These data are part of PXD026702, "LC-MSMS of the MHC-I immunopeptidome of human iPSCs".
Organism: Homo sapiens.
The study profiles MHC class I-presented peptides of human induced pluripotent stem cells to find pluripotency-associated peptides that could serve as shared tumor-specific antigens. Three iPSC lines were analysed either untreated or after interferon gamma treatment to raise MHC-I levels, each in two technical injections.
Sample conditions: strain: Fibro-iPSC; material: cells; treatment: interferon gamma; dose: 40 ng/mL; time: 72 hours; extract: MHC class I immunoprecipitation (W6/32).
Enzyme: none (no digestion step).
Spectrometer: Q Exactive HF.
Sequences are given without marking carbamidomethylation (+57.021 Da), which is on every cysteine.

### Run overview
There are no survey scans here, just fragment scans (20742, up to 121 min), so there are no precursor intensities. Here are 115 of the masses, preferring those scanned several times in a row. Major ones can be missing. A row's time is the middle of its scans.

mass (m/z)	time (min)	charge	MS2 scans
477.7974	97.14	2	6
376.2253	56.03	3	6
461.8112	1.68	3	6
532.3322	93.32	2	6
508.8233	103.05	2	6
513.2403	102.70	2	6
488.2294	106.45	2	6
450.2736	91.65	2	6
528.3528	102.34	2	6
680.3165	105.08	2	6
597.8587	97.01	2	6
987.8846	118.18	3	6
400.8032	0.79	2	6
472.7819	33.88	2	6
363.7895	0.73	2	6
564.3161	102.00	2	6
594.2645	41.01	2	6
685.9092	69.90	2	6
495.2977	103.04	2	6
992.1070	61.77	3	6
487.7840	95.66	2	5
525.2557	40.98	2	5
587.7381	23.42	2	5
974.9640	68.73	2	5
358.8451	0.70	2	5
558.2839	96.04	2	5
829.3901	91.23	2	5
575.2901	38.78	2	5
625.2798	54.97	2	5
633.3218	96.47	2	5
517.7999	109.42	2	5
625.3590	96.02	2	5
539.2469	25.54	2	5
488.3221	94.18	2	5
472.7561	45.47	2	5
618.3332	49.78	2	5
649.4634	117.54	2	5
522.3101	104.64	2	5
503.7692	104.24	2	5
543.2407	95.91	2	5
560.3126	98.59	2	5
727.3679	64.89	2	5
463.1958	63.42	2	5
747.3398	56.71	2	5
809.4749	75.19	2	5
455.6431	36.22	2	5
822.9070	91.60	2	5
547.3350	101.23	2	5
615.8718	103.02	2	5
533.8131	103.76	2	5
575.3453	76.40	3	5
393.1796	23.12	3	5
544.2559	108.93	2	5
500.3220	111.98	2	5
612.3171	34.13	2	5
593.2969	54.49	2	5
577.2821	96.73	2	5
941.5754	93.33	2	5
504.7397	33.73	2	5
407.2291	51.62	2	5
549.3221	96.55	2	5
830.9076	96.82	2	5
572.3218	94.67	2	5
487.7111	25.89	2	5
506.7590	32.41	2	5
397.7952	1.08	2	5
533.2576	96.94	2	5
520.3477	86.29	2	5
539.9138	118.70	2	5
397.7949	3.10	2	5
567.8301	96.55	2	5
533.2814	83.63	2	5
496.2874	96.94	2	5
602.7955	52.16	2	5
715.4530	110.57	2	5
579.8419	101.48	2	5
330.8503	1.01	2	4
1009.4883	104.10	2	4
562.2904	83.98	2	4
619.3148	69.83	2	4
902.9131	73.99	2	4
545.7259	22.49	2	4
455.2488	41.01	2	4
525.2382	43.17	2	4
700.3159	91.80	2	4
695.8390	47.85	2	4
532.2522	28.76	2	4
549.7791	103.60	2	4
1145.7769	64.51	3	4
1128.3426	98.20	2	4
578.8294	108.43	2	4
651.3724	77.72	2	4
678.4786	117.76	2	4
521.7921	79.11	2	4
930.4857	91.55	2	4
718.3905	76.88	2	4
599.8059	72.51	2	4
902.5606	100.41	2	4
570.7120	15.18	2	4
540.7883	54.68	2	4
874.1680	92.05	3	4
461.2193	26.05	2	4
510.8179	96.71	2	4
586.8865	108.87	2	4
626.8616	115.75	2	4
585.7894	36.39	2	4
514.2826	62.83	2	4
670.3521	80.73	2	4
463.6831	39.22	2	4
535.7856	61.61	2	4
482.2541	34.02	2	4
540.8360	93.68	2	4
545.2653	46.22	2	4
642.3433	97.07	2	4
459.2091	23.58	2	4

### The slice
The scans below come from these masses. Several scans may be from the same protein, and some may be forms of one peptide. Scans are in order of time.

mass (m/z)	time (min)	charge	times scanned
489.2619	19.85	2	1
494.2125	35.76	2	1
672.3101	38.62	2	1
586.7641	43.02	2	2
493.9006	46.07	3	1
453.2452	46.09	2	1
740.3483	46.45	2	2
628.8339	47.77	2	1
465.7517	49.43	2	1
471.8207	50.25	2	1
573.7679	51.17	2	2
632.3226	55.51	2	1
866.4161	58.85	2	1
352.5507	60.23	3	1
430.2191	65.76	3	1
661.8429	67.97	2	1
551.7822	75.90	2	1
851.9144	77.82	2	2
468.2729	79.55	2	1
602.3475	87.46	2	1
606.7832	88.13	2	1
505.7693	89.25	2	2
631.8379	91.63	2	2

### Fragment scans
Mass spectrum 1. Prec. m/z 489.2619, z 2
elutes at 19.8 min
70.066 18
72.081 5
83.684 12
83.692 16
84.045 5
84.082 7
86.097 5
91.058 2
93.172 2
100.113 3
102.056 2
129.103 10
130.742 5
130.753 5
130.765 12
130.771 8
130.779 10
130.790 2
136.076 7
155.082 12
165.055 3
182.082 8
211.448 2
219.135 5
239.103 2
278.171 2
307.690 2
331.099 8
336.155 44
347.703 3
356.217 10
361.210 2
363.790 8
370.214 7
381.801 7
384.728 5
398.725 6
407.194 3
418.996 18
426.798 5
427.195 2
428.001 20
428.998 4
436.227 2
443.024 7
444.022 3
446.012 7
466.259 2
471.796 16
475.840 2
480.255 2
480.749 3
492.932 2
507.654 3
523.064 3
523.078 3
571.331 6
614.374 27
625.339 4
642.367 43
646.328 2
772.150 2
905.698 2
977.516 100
Sequence: RKTGQAPGY
P(correct): 0.98
Ion assignments: 70.066 (imm(P)), 84.045 (imm(Q-NH3)), 84.082 (imm(K-NH3)), 136.076 (imm(Y)), 182.082 (y1), 239.103 (y2), 336.155 (y3), 361.210 (b7-H2O²⁺), 370.214 (b7²⁺), 398.725 (b8²⁺), 407.194 (y4), 480.255 (p-H2O²⁺), 480.749 (p-NH3²⁺), 571.331 (b5), 614.374 (a6), 625.339 (b6-NH3), 642.367 (b6), 977.516 (p)

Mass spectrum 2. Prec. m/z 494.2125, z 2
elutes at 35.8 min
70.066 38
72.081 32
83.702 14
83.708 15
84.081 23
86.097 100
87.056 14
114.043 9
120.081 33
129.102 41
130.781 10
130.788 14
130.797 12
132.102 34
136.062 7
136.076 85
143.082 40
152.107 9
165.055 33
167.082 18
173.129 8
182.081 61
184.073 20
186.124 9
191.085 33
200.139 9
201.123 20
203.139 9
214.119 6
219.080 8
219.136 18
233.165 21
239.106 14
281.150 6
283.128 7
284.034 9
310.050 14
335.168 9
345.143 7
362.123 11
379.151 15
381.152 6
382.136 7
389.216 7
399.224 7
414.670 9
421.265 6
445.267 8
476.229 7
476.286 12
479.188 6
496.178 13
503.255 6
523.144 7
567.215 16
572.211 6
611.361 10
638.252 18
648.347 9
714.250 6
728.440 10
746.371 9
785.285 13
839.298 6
Sequence: SMDEHNAAL
P(correct): 0.95
Ion assignments: 86.097 (imm(L/I)), 87.056 (imm(N)), 132.102 (y1), 191.085 (a2), 203.139 (y2), 219.080 (b2), 714.250 (b6), 785.285 (b7), 839.298 (b8-NH3)

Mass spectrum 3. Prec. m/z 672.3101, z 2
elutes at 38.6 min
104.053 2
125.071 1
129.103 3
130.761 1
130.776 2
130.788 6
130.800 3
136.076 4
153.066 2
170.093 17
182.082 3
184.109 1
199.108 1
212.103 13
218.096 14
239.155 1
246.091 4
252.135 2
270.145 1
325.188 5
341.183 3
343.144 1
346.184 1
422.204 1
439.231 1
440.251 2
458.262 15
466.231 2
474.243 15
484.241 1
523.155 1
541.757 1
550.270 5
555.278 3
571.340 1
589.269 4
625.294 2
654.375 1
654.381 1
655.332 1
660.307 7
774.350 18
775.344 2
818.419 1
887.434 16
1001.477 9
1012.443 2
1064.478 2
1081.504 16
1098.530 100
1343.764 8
Sequence: NMPNLNADQRNG
P(correct): 0.99
Ion assignments: 104.053 (imm(M)), 184.109 (PN-CO internal), 212.103 (PN internal), 218.096 (a2), 246.091 (b2), 325.188 (PNL internal), 343.144 (b3), 346.184 (y3), 439.231 (PNLN internal), 474.243 (y4), 589.269 (y5), 625.294 (PNLNAD internal), 660.307 (y6), 774.350 (y7), 887.434 (y8), 1001.477 (y9), 1081.504 (y10-NH3), 1098.530 (y10)

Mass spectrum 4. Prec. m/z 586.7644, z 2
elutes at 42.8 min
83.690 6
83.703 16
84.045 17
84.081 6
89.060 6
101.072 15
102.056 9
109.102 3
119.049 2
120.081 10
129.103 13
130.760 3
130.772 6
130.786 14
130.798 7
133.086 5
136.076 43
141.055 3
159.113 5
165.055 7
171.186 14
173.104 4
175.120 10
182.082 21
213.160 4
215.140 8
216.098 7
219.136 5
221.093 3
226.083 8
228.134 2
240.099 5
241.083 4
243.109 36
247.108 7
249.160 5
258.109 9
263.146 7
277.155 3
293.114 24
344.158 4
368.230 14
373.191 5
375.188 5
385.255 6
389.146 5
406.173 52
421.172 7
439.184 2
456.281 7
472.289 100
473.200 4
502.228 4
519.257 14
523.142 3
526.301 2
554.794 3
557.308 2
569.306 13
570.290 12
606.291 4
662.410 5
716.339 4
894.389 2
Sequence: NQYISQQEY
P(correct): 0.99
Ion assignments: 84.045 (imm(E-H2O)), 101.072 (imm(Q)), 102.056 (imm(E)), 136.076 (imm(Y)), 182.082 (y1), 226.083 (b2-NH3), 243.109 (b2), 293.114 (y2-H2O), 344.158 (SQQ internal), 389.146 (b3-NH3), 406.173 (b3), 421.172 (y3-H2O), 439.184 (y3), 473.200 (SQQE internal), 502.228 (b4-NH3), 519.257 (b4), 606.291 (b5), 716.339 (b6-H2O)

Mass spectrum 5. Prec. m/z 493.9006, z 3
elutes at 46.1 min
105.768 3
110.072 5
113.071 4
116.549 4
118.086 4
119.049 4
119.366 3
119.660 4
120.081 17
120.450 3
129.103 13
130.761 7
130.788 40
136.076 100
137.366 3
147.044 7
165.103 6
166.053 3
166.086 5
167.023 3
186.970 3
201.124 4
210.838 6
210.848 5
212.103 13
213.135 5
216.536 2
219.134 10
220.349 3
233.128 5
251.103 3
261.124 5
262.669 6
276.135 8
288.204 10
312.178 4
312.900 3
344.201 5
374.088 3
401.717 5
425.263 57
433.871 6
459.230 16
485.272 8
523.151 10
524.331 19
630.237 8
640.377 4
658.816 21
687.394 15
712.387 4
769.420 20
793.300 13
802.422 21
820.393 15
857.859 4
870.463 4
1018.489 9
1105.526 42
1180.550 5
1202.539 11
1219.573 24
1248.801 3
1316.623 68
Sequence: YPNSSEDYVHRI
P(correct): 0.99
Ion assignments: 110.072 (imm(H)), 136.076 (imm(Y)), 212.103 (PN internal), 213.135 (y3²⁺), 233.128 (a2), 261.124 (b2), 262.669 (y4²⁺), 288.204 (y2), 344.201 (y5²⁺), 401.717 (y6²⁺), 425.263 (y3), 524.331 (y4), 630.237 (PNSSED internal), 658.816 (y11²⁺), 687.394 (y5), 793.300 (b7), 802.422 (y6), 1018.489 (y8), 1105.526 (y9), 1202.539 (y10-NH3), 1219.573 (y10), 1316.623 (y11)

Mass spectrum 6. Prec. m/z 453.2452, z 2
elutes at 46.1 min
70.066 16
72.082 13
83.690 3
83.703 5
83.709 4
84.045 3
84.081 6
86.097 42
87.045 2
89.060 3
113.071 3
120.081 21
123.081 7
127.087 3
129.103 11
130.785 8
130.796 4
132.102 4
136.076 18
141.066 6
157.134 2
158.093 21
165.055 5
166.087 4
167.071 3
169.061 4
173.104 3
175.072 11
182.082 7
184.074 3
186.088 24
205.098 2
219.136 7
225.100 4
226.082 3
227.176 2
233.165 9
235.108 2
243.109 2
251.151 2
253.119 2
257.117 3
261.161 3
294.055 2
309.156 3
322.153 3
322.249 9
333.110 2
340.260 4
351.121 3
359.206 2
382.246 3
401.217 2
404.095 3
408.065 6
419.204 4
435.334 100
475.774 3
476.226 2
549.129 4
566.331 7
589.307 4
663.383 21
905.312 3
Sequence: NAGPPSHII
P(correct): 0.99
Ion assignments: 70.066 (imm(P)), 86.097 (imm(L/I)), 132.102 (y1), 158.093 (a2), 169.061 (b2-NH3), 186.088 (b2), 225.100 (b3-H2O), 226.082 (b3-NH3), 227.176 (y2-H2O), 243.109 (b3), 322.153 (b4-H2O), 382.246 (y3), 419.204 (b5-H2O), 566.331 (y5), 663.383 (y6)

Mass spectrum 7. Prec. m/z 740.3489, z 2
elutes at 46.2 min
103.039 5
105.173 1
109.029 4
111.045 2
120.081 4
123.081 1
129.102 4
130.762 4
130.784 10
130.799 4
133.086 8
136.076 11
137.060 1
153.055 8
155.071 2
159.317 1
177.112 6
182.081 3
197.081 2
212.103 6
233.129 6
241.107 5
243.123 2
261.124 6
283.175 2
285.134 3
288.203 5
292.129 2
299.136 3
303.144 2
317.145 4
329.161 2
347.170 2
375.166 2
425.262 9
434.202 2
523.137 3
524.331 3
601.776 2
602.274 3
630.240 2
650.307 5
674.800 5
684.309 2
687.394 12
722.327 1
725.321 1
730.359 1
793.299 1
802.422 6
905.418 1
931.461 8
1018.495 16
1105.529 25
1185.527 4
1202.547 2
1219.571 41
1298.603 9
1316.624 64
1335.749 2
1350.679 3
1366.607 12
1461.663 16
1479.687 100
The same neutral mass as scan 5, in a different charge state and at about the same time. The peaks in common include that scan's y3, y4, y5, y6, y8, y9, y10 and y11.
Sequence: YPNSSEDYVHRI
P(correct): 0.99
Ion assignments: 136.076 (imm(Y)), 212.103 (PN internal), 233.129 (a2), 261.124 (b2), 288.203 (y2), 299.136 (PNS internal), 347.170 (a3), 375.166 (b3), 425.262 (y3), 524.331 (y4), 601.776 (y10-NH3²⁺), 630.240 (PNSSED internal), 650.307 (y11-NH3²⁺), 674.800 (b11²⁺), 687.394 (y5), 793.299 (b7), 802.422 (y6), 931.461 (y7), 1018.495 (y8), 1105.529 (y9), 1202.547 (y10-NH3), 1219.571 (y10), 1298.603 (y11-H2O), 1316.624 (y11), 1479.687 (p)

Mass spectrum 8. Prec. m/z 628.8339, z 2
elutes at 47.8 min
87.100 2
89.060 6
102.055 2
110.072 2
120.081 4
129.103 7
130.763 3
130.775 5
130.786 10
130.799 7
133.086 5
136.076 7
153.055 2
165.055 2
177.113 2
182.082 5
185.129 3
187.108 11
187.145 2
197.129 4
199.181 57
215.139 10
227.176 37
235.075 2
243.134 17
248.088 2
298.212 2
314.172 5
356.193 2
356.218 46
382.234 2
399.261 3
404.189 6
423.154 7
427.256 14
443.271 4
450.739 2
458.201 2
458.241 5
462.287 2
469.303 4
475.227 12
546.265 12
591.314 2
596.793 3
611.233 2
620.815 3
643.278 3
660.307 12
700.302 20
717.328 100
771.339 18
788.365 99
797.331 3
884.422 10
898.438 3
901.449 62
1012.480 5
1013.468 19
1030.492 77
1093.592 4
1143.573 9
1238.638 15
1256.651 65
Sequence: ILELAGNAARDN
P(correct): 0.99
Ion assignments: 102.055 (imm(E)), 185.129 (LA internal), 199.181 (a2), 215.139 (LE-CO internal), 227.176 (b2), 243.134 (LE internal), 248.088 (y2), 314.172 (ELA internal), 356.193 (LAGN internal), 356.218 (b3), 404.189 (y3), 427.256 (LELA internal), 458.201 (y4-NH3), 469.303 (b4), 475.227 (y4), 546.265 (y5), 643.278 (y6-NH3), 660.307 (y6), 700.302 (y7-NH3), 717.328 (y7), 771.339 (y8-NH3), 788.365 (y8), 884.422 (y9-NH3), 901.449 (y9), 1012.480 (y10-H2O), 1013.468 (y10-NH3), 1030.492 (y10), 1143.573 (y11)

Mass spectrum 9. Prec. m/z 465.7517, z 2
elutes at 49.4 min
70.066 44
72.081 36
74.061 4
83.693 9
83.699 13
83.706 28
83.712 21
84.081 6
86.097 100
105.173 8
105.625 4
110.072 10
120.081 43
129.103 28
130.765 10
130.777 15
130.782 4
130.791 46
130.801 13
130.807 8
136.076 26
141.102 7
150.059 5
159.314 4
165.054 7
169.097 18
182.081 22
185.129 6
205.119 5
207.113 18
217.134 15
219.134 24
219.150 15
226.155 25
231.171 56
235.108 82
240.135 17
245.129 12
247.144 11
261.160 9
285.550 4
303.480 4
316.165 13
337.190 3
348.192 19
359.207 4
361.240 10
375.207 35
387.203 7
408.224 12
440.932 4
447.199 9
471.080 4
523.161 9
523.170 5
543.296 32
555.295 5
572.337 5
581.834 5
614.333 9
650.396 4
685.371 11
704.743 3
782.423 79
Sequence: no confident match

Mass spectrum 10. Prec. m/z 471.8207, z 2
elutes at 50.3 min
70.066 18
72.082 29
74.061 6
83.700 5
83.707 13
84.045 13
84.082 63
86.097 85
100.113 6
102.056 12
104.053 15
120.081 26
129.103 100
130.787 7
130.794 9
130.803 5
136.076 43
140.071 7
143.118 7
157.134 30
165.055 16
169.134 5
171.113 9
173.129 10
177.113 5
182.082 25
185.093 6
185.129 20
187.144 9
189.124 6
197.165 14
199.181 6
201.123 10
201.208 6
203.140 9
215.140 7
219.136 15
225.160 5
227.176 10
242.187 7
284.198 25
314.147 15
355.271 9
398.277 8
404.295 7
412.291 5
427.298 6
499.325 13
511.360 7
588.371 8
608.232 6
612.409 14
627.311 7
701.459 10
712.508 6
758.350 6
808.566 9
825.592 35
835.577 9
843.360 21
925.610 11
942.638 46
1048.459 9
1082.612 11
Sequence: KLLGKVTIA
P(correct): 0.99
Ion assignments: 72.082 (imm(V)), 74.061 (imm(T)), 84.082 (imm(K-NH3)), 86.097 (imm(L/I)), 185.129 (y2-H2O), 203.140 (y2), 225.160 (b2-NH3), 242.187 (b2), 355.271 (b3), 412.291 (b4), 427.298 (b8²⁺), 588.371 (y6), 701.459 (y7), 835.577 (b8-H2O), 942.638 (p)

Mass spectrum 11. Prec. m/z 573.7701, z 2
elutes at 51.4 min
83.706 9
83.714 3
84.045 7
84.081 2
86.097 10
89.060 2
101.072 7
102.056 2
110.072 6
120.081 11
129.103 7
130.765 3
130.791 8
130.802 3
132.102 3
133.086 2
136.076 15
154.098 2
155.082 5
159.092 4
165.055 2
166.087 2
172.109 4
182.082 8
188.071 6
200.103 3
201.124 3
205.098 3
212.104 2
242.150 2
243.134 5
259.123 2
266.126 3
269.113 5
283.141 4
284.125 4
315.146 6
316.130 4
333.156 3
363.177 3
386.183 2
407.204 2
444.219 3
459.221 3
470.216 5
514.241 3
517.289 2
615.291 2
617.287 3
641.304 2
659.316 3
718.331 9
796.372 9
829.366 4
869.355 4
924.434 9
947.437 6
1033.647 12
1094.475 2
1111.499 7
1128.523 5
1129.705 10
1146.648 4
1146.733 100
Sequence: QATQTFHQW
P(correct): 0.99
Ion assignments: 84.045 (imm(Q-NH3)), 101.072 (a1), 110.072 (imm(H)), 120.081 (imm(F)), 159.092 (imm(W)), 172.109 (a2), 200.103 (b2), 205.098 (y1), 283.141 (b3-H2O), 284.125 (b3-NH3), 315.146 (y2-H2O), 316.130 (y2-NH3), 333.156 (y2), 386.183 (TFH internal), 470.216 (y3), 514.241 (QTFH internal), 617.287 (y4), 659.316 (b6-H2O), 718.331 (y5), 796.372 (b7-H2O), 829.366 (y6-NH3), 924.434 (b8-H2O), 947.437 (y7)

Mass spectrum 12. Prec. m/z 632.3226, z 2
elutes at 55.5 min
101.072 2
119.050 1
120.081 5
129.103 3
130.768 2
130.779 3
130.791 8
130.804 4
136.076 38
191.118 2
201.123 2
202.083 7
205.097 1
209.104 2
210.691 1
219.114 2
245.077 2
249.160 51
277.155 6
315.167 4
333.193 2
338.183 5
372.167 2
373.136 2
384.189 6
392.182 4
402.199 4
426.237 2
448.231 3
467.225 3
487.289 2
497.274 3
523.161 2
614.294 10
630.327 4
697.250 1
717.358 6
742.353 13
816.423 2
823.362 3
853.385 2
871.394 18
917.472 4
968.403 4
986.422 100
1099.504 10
Sequence: FAQTVSPAEKW
P(correct): 0.90
Ion assignments: 101.072 (imm(Q)), 120.081 (imm(F)), 191.118 (a2), 205.097 (y1), 219.114 (b2), 333.193 (y2), 630.327 (y5), 717.358 (y6), 816.423 (y7), 917.472 (y8)
Further peaks fit a co-eluting peptide: YIDEQFERY [z=2] - 277.155 (b2), 338.183 (y2), 392.182 (b3), 467.225 (y3), 614.294 (y4), 742.353 (y5), 871.394 (y6), 986.422 (y7), 1099.504 (y8)

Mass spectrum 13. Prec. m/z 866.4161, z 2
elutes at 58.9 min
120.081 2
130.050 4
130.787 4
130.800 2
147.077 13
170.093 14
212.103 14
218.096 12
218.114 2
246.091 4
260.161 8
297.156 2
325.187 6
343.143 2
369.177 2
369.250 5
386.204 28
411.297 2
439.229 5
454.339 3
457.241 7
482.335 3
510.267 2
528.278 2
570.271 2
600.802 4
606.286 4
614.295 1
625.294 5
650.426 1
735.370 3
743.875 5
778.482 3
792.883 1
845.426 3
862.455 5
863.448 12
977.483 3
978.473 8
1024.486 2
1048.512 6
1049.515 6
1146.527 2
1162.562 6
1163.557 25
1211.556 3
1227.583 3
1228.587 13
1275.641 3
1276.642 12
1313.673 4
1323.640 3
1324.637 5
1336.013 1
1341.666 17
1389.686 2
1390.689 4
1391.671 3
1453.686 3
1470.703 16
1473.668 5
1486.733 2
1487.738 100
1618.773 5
Against scan 3, the neutral mass is about 388.21 Da heavier. Recurring here: that scan's b2 and b3. Shifted by that mass: that scan's y4 to 862.455 (y7 here), y5 to 977.483 (y8 here), y6 to 1048.512 (y9 here), y7 to 1162.562 (y10 here), y8 to 1275.641 (y11 here).
Sequence: NMPNLNADQRNGFIQ
P(correct): 0.98
Ion assignments: 120.081 (imm(F)), 130.050 (y1-NH3), 147.077 (y1), 218.096 (a2), 246.091 (b2), 260.161 (y2), 343.143 (b3), 570.271 (b5), 743.875 (y13²⁺), 845.426 (y7-NH3), 862.455 (y7), 977.483 (y8), 1048.512 (y9), 1049.515 (y9 13C), 1162.562 (y10), 1275.641 (y11), 1389.686 (y12), 1390.689 (y12 13C), 1486.733 (y13)

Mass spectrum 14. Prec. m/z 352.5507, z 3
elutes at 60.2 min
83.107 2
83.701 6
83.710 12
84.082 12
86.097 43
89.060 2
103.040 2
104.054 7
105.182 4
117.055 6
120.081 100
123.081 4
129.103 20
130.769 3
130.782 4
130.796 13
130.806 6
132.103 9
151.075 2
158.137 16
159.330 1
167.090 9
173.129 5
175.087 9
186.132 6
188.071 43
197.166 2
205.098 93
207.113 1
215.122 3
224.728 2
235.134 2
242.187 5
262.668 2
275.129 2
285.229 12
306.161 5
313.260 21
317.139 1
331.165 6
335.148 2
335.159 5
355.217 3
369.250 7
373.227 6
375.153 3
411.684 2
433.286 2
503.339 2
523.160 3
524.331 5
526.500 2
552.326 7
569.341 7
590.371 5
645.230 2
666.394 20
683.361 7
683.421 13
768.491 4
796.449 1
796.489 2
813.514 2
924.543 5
Sequence: KLMPGRIQL
P(correct): 0.80
Close rivals: other 0.20
Ion assignments: 84.082 (imm(K-NH3)), 86.097 (imm(L/I)), 104.054 (imm(M)), 132.103 (y1), 242.187 (b2), 355.217 (b3-H2O), 373.227 (b3), 569.341 (y5-NH3), 666.394 (y6-NH3), 683.421 (y6), 768.491 (a7), 796.489 (b7), 924.543 (b8)

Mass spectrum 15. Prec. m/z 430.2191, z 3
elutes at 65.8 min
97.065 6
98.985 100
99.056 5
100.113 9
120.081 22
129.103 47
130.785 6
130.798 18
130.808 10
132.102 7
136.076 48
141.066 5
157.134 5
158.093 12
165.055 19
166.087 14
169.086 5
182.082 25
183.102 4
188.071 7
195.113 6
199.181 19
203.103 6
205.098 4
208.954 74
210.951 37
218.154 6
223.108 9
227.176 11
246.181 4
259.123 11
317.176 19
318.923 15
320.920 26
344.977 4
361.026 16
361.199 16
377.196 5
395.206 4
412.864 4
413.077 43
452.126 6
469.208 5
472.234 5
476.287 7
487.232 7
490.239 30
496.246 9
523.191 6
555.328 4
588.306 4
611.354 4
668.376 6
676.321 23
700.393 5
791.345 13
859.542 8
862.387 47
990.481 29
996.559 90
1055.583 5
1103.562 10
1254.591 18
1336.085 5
Sequence: NALKADWERW
P(correct): 0.99
Ion assignments: 158.093 (a2), 205.098 (y1), 361.199 (y2), 472.234 (y3-H2O), 487.232 (y7-NH3²⁺), 490.239 (y3), 676.321 (y4), 791.345 (y5), 862.387 (y6), 990.481 (y7), 1103.562 (y8)

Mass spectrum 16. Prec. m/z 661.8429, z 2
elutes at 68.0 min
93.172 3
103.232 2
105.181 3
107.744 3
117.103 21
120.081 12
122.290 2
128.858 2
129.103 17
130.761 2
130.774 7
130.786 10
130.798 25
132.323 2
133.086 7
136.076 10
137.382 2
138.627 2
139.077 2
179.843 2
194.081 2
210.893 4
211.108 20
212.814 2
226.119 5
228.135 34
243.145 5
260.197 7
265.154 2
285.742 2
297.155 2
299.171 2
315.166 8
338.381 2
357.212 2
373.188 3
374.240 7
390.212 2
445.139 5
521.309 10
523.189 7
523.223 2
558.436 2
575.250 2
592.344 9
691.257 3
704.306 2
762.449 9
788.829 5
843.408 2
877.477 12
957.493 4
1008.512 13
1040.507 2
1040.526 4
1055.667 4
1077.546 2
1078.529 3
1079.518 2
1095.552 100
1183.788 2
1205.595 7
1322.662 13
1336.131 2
Sequence: VQSMDVAAFNKI
P(correct): 0.99
Ion assignments: 120.081 (imm(F)), 211.108 (b2-NH3), 228.135 (b2), 243.145 (NK internal), 260.197 (y2), 297.155 (b3-H2O), 315.166 (b3), 357.212 (y3-NH3), 374.240 (y3), 390.212 (FNK internal), 521.309 (y4), 592.344 (y5), 762.449 (y7), 877.477 (y8), 1008.512 (y9), 1077.546 (y10-H2O), 1078.529 (y10-NH3), 1095.552 (y10), 1205.595 (y11-H2O)

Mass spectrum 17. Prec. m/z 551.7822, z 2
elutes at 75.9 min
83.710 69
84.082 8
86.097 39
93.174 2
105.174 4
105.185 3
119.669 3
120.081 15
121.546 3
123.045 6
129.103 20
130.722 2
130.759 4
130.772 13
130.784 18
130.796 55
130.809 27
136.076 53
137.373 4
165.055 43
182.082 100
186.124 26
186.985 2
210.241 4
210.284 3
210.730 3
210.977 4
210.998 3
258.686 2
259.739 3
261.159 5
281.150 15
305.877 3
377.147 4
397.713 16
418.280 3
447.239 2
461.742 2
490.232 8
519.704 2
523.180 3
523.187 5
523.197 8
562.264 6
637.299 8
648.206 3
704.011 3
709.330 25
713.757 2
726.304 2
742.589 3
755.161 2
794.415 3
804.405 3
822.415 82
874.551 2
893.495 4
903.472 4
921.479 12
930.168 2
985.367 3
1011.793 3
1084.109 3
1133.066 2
Sequence: GKFGGDFLVY
P(correct): 0.99
Ion assignments: 84.082 (imm(K-NH3)), 86.097 (imm(L/I)), 120.081 (imm(F)), 136.076 (imm(Y)), 182.082 (y1), 186.124 (b2), 261.159 (FL internal), 281.150 (y2), 377.147 (FGGD internal), 447.239 (b5), 562.264 (b6), 709.330 (b7), 804.405 (b8-H2O), 822.415 (b8), 893.495 (a9), 903.472 (b9-H2O), 921.479 (b9)

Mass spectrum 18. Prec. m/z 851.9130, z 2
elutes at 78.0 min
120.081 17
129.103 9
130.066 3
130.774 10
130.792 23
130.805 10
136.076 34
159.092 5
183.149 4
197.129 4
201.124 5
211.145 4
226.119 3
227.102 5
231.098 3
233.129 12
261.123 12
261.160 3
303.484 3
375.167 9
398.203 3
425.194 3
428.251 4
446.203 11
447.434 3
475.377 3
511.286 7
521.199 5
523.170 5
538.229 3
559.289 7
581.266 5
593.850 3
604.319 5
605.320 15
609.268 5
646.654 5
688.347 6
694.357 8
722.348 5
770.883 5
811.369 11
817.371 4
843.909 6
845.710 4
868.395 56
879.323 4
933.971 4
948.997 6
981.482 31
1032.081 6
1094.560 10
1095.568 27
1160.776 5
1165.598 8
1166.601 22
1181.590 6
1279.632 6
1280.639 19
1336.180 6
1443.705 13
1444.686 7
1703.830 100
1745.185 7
Sequence: YPYNALIGPNRDYF
P(correct): 0.99
Ion assignments: 120.081 (imm(F)), 136.076 (imm(Y)), 233.129 (a2), 261.123 (b2), 375.167 (PYN internal), 446.203 (PYNA internal), 521.199 (b4-NH3), 538.229 (b4), 559.289 (PYNAL internal), 609.268 (b5), 694.357 (a6), 722.348 (b6), 811.369 (y6), 868.395 (y7), 981.482 (y8), 1094.560 (y9), 1165.598 (y10), 1279.632 (y11)

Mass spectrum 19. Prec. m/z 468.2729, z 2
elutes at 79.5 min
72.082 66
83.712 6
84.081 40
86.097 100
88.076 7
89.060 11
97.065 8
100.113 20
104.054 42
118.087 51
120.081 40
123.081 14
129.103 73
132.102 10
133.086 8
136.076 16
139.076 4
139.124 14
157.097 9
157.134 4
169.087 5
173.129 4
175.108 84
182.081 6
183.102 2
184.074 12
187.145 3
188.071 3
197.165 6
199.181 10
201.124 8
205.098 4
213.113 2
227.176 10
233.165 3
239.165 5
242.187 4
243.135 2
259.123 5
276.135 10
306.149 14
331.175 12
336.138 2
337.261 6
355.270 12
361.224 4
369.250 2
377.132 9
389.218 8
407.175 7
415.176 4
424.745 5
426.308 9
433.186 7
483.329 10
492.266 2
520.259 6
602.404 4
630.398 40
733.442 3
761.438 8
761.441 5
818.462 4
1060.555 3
Sequence: KLLAGFMGV
P(correct): 0.99
Ion assignments: 72.082 (imm(V)), 84.081 (imm(K-NH3)), 86.097 (imm(L/I)), 104.054 (imm(M)), 118.087 (y1), 120.081 (imm(F)), 157.097 (y2-H2O), 175.108 (y2), 199.181 (LL-CO internal), 205.098 (GF internal), 227.176 (LL internal), 233.165 (b5-H2O²⁺), 242.187 (b2), 276.135 (AGF internal), 306.149 (y3), 336.138 (GFM internal), 337.261 (b3-H2O), 355.270 (b3), 389.218 (LAGF internal), 407.175 (AGFM internal), 426.308 (b4), 483.329 (b5), 602.404 (a6), 630.398 (b6), 733.442 (a7), 761.438 (b7), 818.462 (b8)

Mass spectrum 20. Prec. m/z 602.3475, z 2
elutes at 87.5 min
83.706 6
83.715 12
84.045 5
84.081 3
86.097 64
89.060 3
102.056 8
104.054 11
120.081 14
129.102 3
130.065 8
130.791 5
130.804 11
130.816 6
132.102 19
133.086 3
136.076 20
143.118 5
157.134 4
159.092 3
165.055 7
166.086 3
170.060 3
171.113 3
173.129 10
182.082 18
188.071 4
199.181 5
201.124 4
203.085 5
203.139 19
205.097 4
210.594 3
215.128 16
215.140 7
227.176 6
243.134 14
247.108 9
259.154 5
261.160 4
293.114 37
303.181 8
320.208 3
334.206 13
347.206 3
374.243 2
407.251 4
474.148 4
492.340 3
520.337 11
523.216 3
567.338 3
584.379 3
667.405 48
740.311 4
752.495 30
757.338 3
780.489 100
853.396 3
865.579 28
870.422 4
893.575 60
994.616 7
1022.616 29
Sequence: RHLLFLLEY
P(correct): 0.99
Ion assignments: 84.045 (imm(E-H2O)), 86.097 (imm(L/I)), 102.056 (imm(E)), 120.081 (imm(F)), 136.076 (imm(Y)), 182.082 (y1), 199.181 (LL-CO internal), 215.140 (LE-CO internal), 227.176 (LL internal), 243.134 (LE internal), 261.160 (LF internal), 293.114 (y2-H2O), 334.206 (b5²⁺), 374.243 (LLF internal), 407.251 (b3), 492.340 (a4), 520.337 (b4), 667.405 (b5), 752.495 (a6), 780.489 (b6), 865.579 (a7), 893.575 (b7), 994.616 (a8), 1022.616 (b8)

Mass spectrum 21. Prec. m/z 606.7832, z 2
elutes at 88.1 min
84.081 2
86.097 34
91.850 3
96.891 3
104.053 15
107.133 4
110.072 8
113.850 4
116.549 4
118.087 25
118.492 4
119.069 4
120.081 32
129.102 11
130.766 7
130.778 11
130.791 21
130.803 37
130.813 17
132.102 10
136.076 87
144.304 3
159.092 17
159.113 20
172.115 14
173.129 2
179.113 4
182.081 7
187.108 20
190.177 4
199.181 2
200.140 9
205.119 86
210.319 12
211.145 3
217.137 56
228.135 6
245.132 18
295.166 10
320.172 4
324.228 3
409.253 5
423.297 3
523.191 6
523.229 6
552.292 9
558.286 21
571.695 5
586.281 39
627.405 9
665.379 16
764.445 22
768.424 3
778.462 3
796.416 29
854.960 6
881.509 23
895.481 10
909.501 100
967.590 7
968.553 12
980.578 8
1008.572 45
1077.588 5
Sequence: NLWEDPYYL
P(correct): 0.85
Close rivals: other 0.15
Ion assignments: 86.097 (imm(L/I)), 132.102 (y1), 136.076 (imm(Y)), 159.092 (imm(W)), 200.140 (a2), 228.135 (b2), 295.166 (y2)
Further peaks fit a co-eluting peptide: MLFGHPLLVSV [z=2] - 118.087 (y1), 205.119 (y2), 245.132 (b2), 586.281 (b5), 627.405 (y6), 796.416 (b7), 909.501 (b8), 968.553 (y9), 1008.572 (b9)

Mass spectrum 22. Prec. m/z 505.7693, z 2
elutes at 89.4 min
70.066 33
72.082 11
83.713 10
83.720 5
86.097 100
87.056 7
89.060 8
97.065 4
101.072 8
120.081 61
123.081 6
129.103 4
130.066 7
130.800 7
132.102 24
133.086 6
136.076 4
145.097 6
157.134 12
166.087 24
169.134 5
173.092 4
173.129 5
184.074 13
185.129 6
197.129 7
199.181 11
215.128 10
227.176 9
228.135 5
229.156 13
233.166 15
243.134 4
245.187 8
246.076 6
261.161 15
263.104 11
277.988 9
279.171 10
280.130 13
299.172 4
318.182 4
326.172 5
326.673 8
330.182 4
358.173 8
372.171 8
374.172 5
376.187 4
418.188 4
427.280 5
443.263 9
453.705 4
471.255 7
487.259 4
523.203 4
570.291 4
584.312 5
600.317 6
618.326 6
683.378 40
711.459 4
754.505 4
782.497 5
Sequence: TAQGIFLNF
P(correct): 0.99
Ion assignments: 86.097 (imm(L/I)), 87.056 (imm(N)), 101.072 (imm(Q)), 120.081 (imm(F)), 145.097 (a2), 166.087 (y1), 173.092 (b2), 263.104 (y2-NH3), 280.130 (y2), 299.172 (QGI internal), 318.182 (GIF internal), 358.173 (b4), 376.187 (y3-NH3), 443.263 (a5), 471.255 (b5), 600.317 (b6-H2O), 618.326 (b6)

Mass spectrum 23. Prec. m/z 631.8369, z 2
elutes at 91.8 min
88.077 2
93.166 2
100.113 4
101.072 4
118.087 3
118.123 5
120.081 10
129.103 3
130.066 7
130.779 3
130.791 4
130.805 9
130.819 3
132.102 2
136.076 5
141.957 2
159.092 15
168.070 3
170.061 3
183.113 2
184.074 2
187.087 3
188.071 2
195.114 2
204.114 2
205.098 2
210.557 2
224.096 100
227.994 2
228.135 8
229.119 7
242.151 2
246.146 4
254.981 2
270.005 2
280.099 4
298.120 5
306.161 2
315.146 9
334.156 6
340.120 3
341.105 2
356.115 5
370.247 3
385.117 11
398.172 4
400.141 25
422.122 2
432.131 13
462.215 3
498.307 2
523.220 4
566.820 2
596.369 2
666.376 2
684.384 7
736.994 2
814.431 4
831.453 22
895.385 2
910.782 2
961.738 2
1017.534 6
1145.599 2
Sequence: KQIQWFWQV
P(correct): 0.99
Ion assignments: 101.072 (imm(Q)), 118.087 (y1), 120.081 (imm(F)), 159.092 (imm(W)), 228.135 (y2-H2O), 229.119 (y2-NH3), 246.146 (y2), 370.247 (b3), 462.215 (QWF internal), 498.307 (b4), 666.376 (b5-H2O), 684.384 (b5), 814.431 (b6-NH3), 831.453 (b6), 1017.534 (b7), 1145.599 (b8)

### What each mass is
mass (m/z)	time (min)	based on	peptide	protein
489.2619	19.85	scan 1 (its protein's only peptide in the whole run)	RKTGQAPGY	CYCS (rests on one peptide)
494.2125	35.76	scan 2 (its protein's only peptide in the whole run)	SMDEHNAAL	GPRC5B (rests on one peptide)
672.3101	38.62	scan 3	NMPNLNADQRNG	spa of Staphylococcus aureus, a contaminant
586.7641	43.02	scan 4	NQYISQQEY	MKLN1
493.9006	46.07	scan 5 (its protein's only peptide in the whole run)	YPNSSEDYVHRI	DDX17 (rests on one peptide)
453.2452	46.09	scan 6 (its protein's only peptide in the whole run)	NAGPPSHII	LRRC41 (rests on one peptide)
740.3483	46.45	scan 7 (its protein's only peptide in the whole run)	YPNSSEDYVHRI	DDX17 (rests on one peptide)
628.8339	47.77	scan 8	ILELAGNAARDN	H2AJ (or a close relative)
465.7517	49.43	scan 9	unassigned	-
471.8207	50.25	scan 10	KLLGKVTIA	H2AJ (or a close relative)
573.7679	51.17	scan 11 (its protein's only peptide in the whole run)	QATQTFHQW	ENAH (rests on one peptide)
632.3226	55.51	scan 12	FAQTVSPAEKW	FSCN1
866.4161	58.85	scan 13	NMPNLNADQRNGFIQ	spa of Staphylococcus aureus, a contaminant
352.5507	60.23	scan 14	KLMPGRIQL (uncertain)	RBM47, if the peptide is right
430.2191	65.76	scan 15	NALKADWERW	SNX7
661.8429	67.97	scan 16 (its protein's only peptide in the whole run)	VQSMDVAAFNKI	EEF1B2 (rests on one peptide)
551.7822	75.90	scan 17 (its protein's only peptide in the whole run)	GKFGGDFLVY	TSEN34 (rests on one peptide)
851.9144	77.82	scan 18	YPYNALIGPNRDYF	RBM47
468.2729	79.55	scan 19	KLLAGFMGV	KLHL7
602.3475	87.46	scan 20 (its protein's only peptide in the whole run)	RHLLFLLEY	MED16 (rests on one peptide)
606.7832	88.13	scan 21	NLWEDPYYL	DYNC2H1
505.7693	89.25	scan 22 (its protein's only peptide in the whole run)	TAQGIFLNF	GARS1 (rests on one peptide)
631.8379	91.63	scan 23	KQIQWFWQV	WWP2

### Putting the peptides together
- Scans 3 and 13: 2 peptides of Immunoglobulin G-binding protein A (spa, P38507, Staphylococcus aureus), a common contaminant. These scans cover residues 52-66 of its 508 residues.
- Scans 8 and 10: 2 peptides of Histone H2A.J (H2AJ, Q9BTM1). These scans cover residues 63-74 and 96-104 of its 129 residues. Each could also come from a close relative.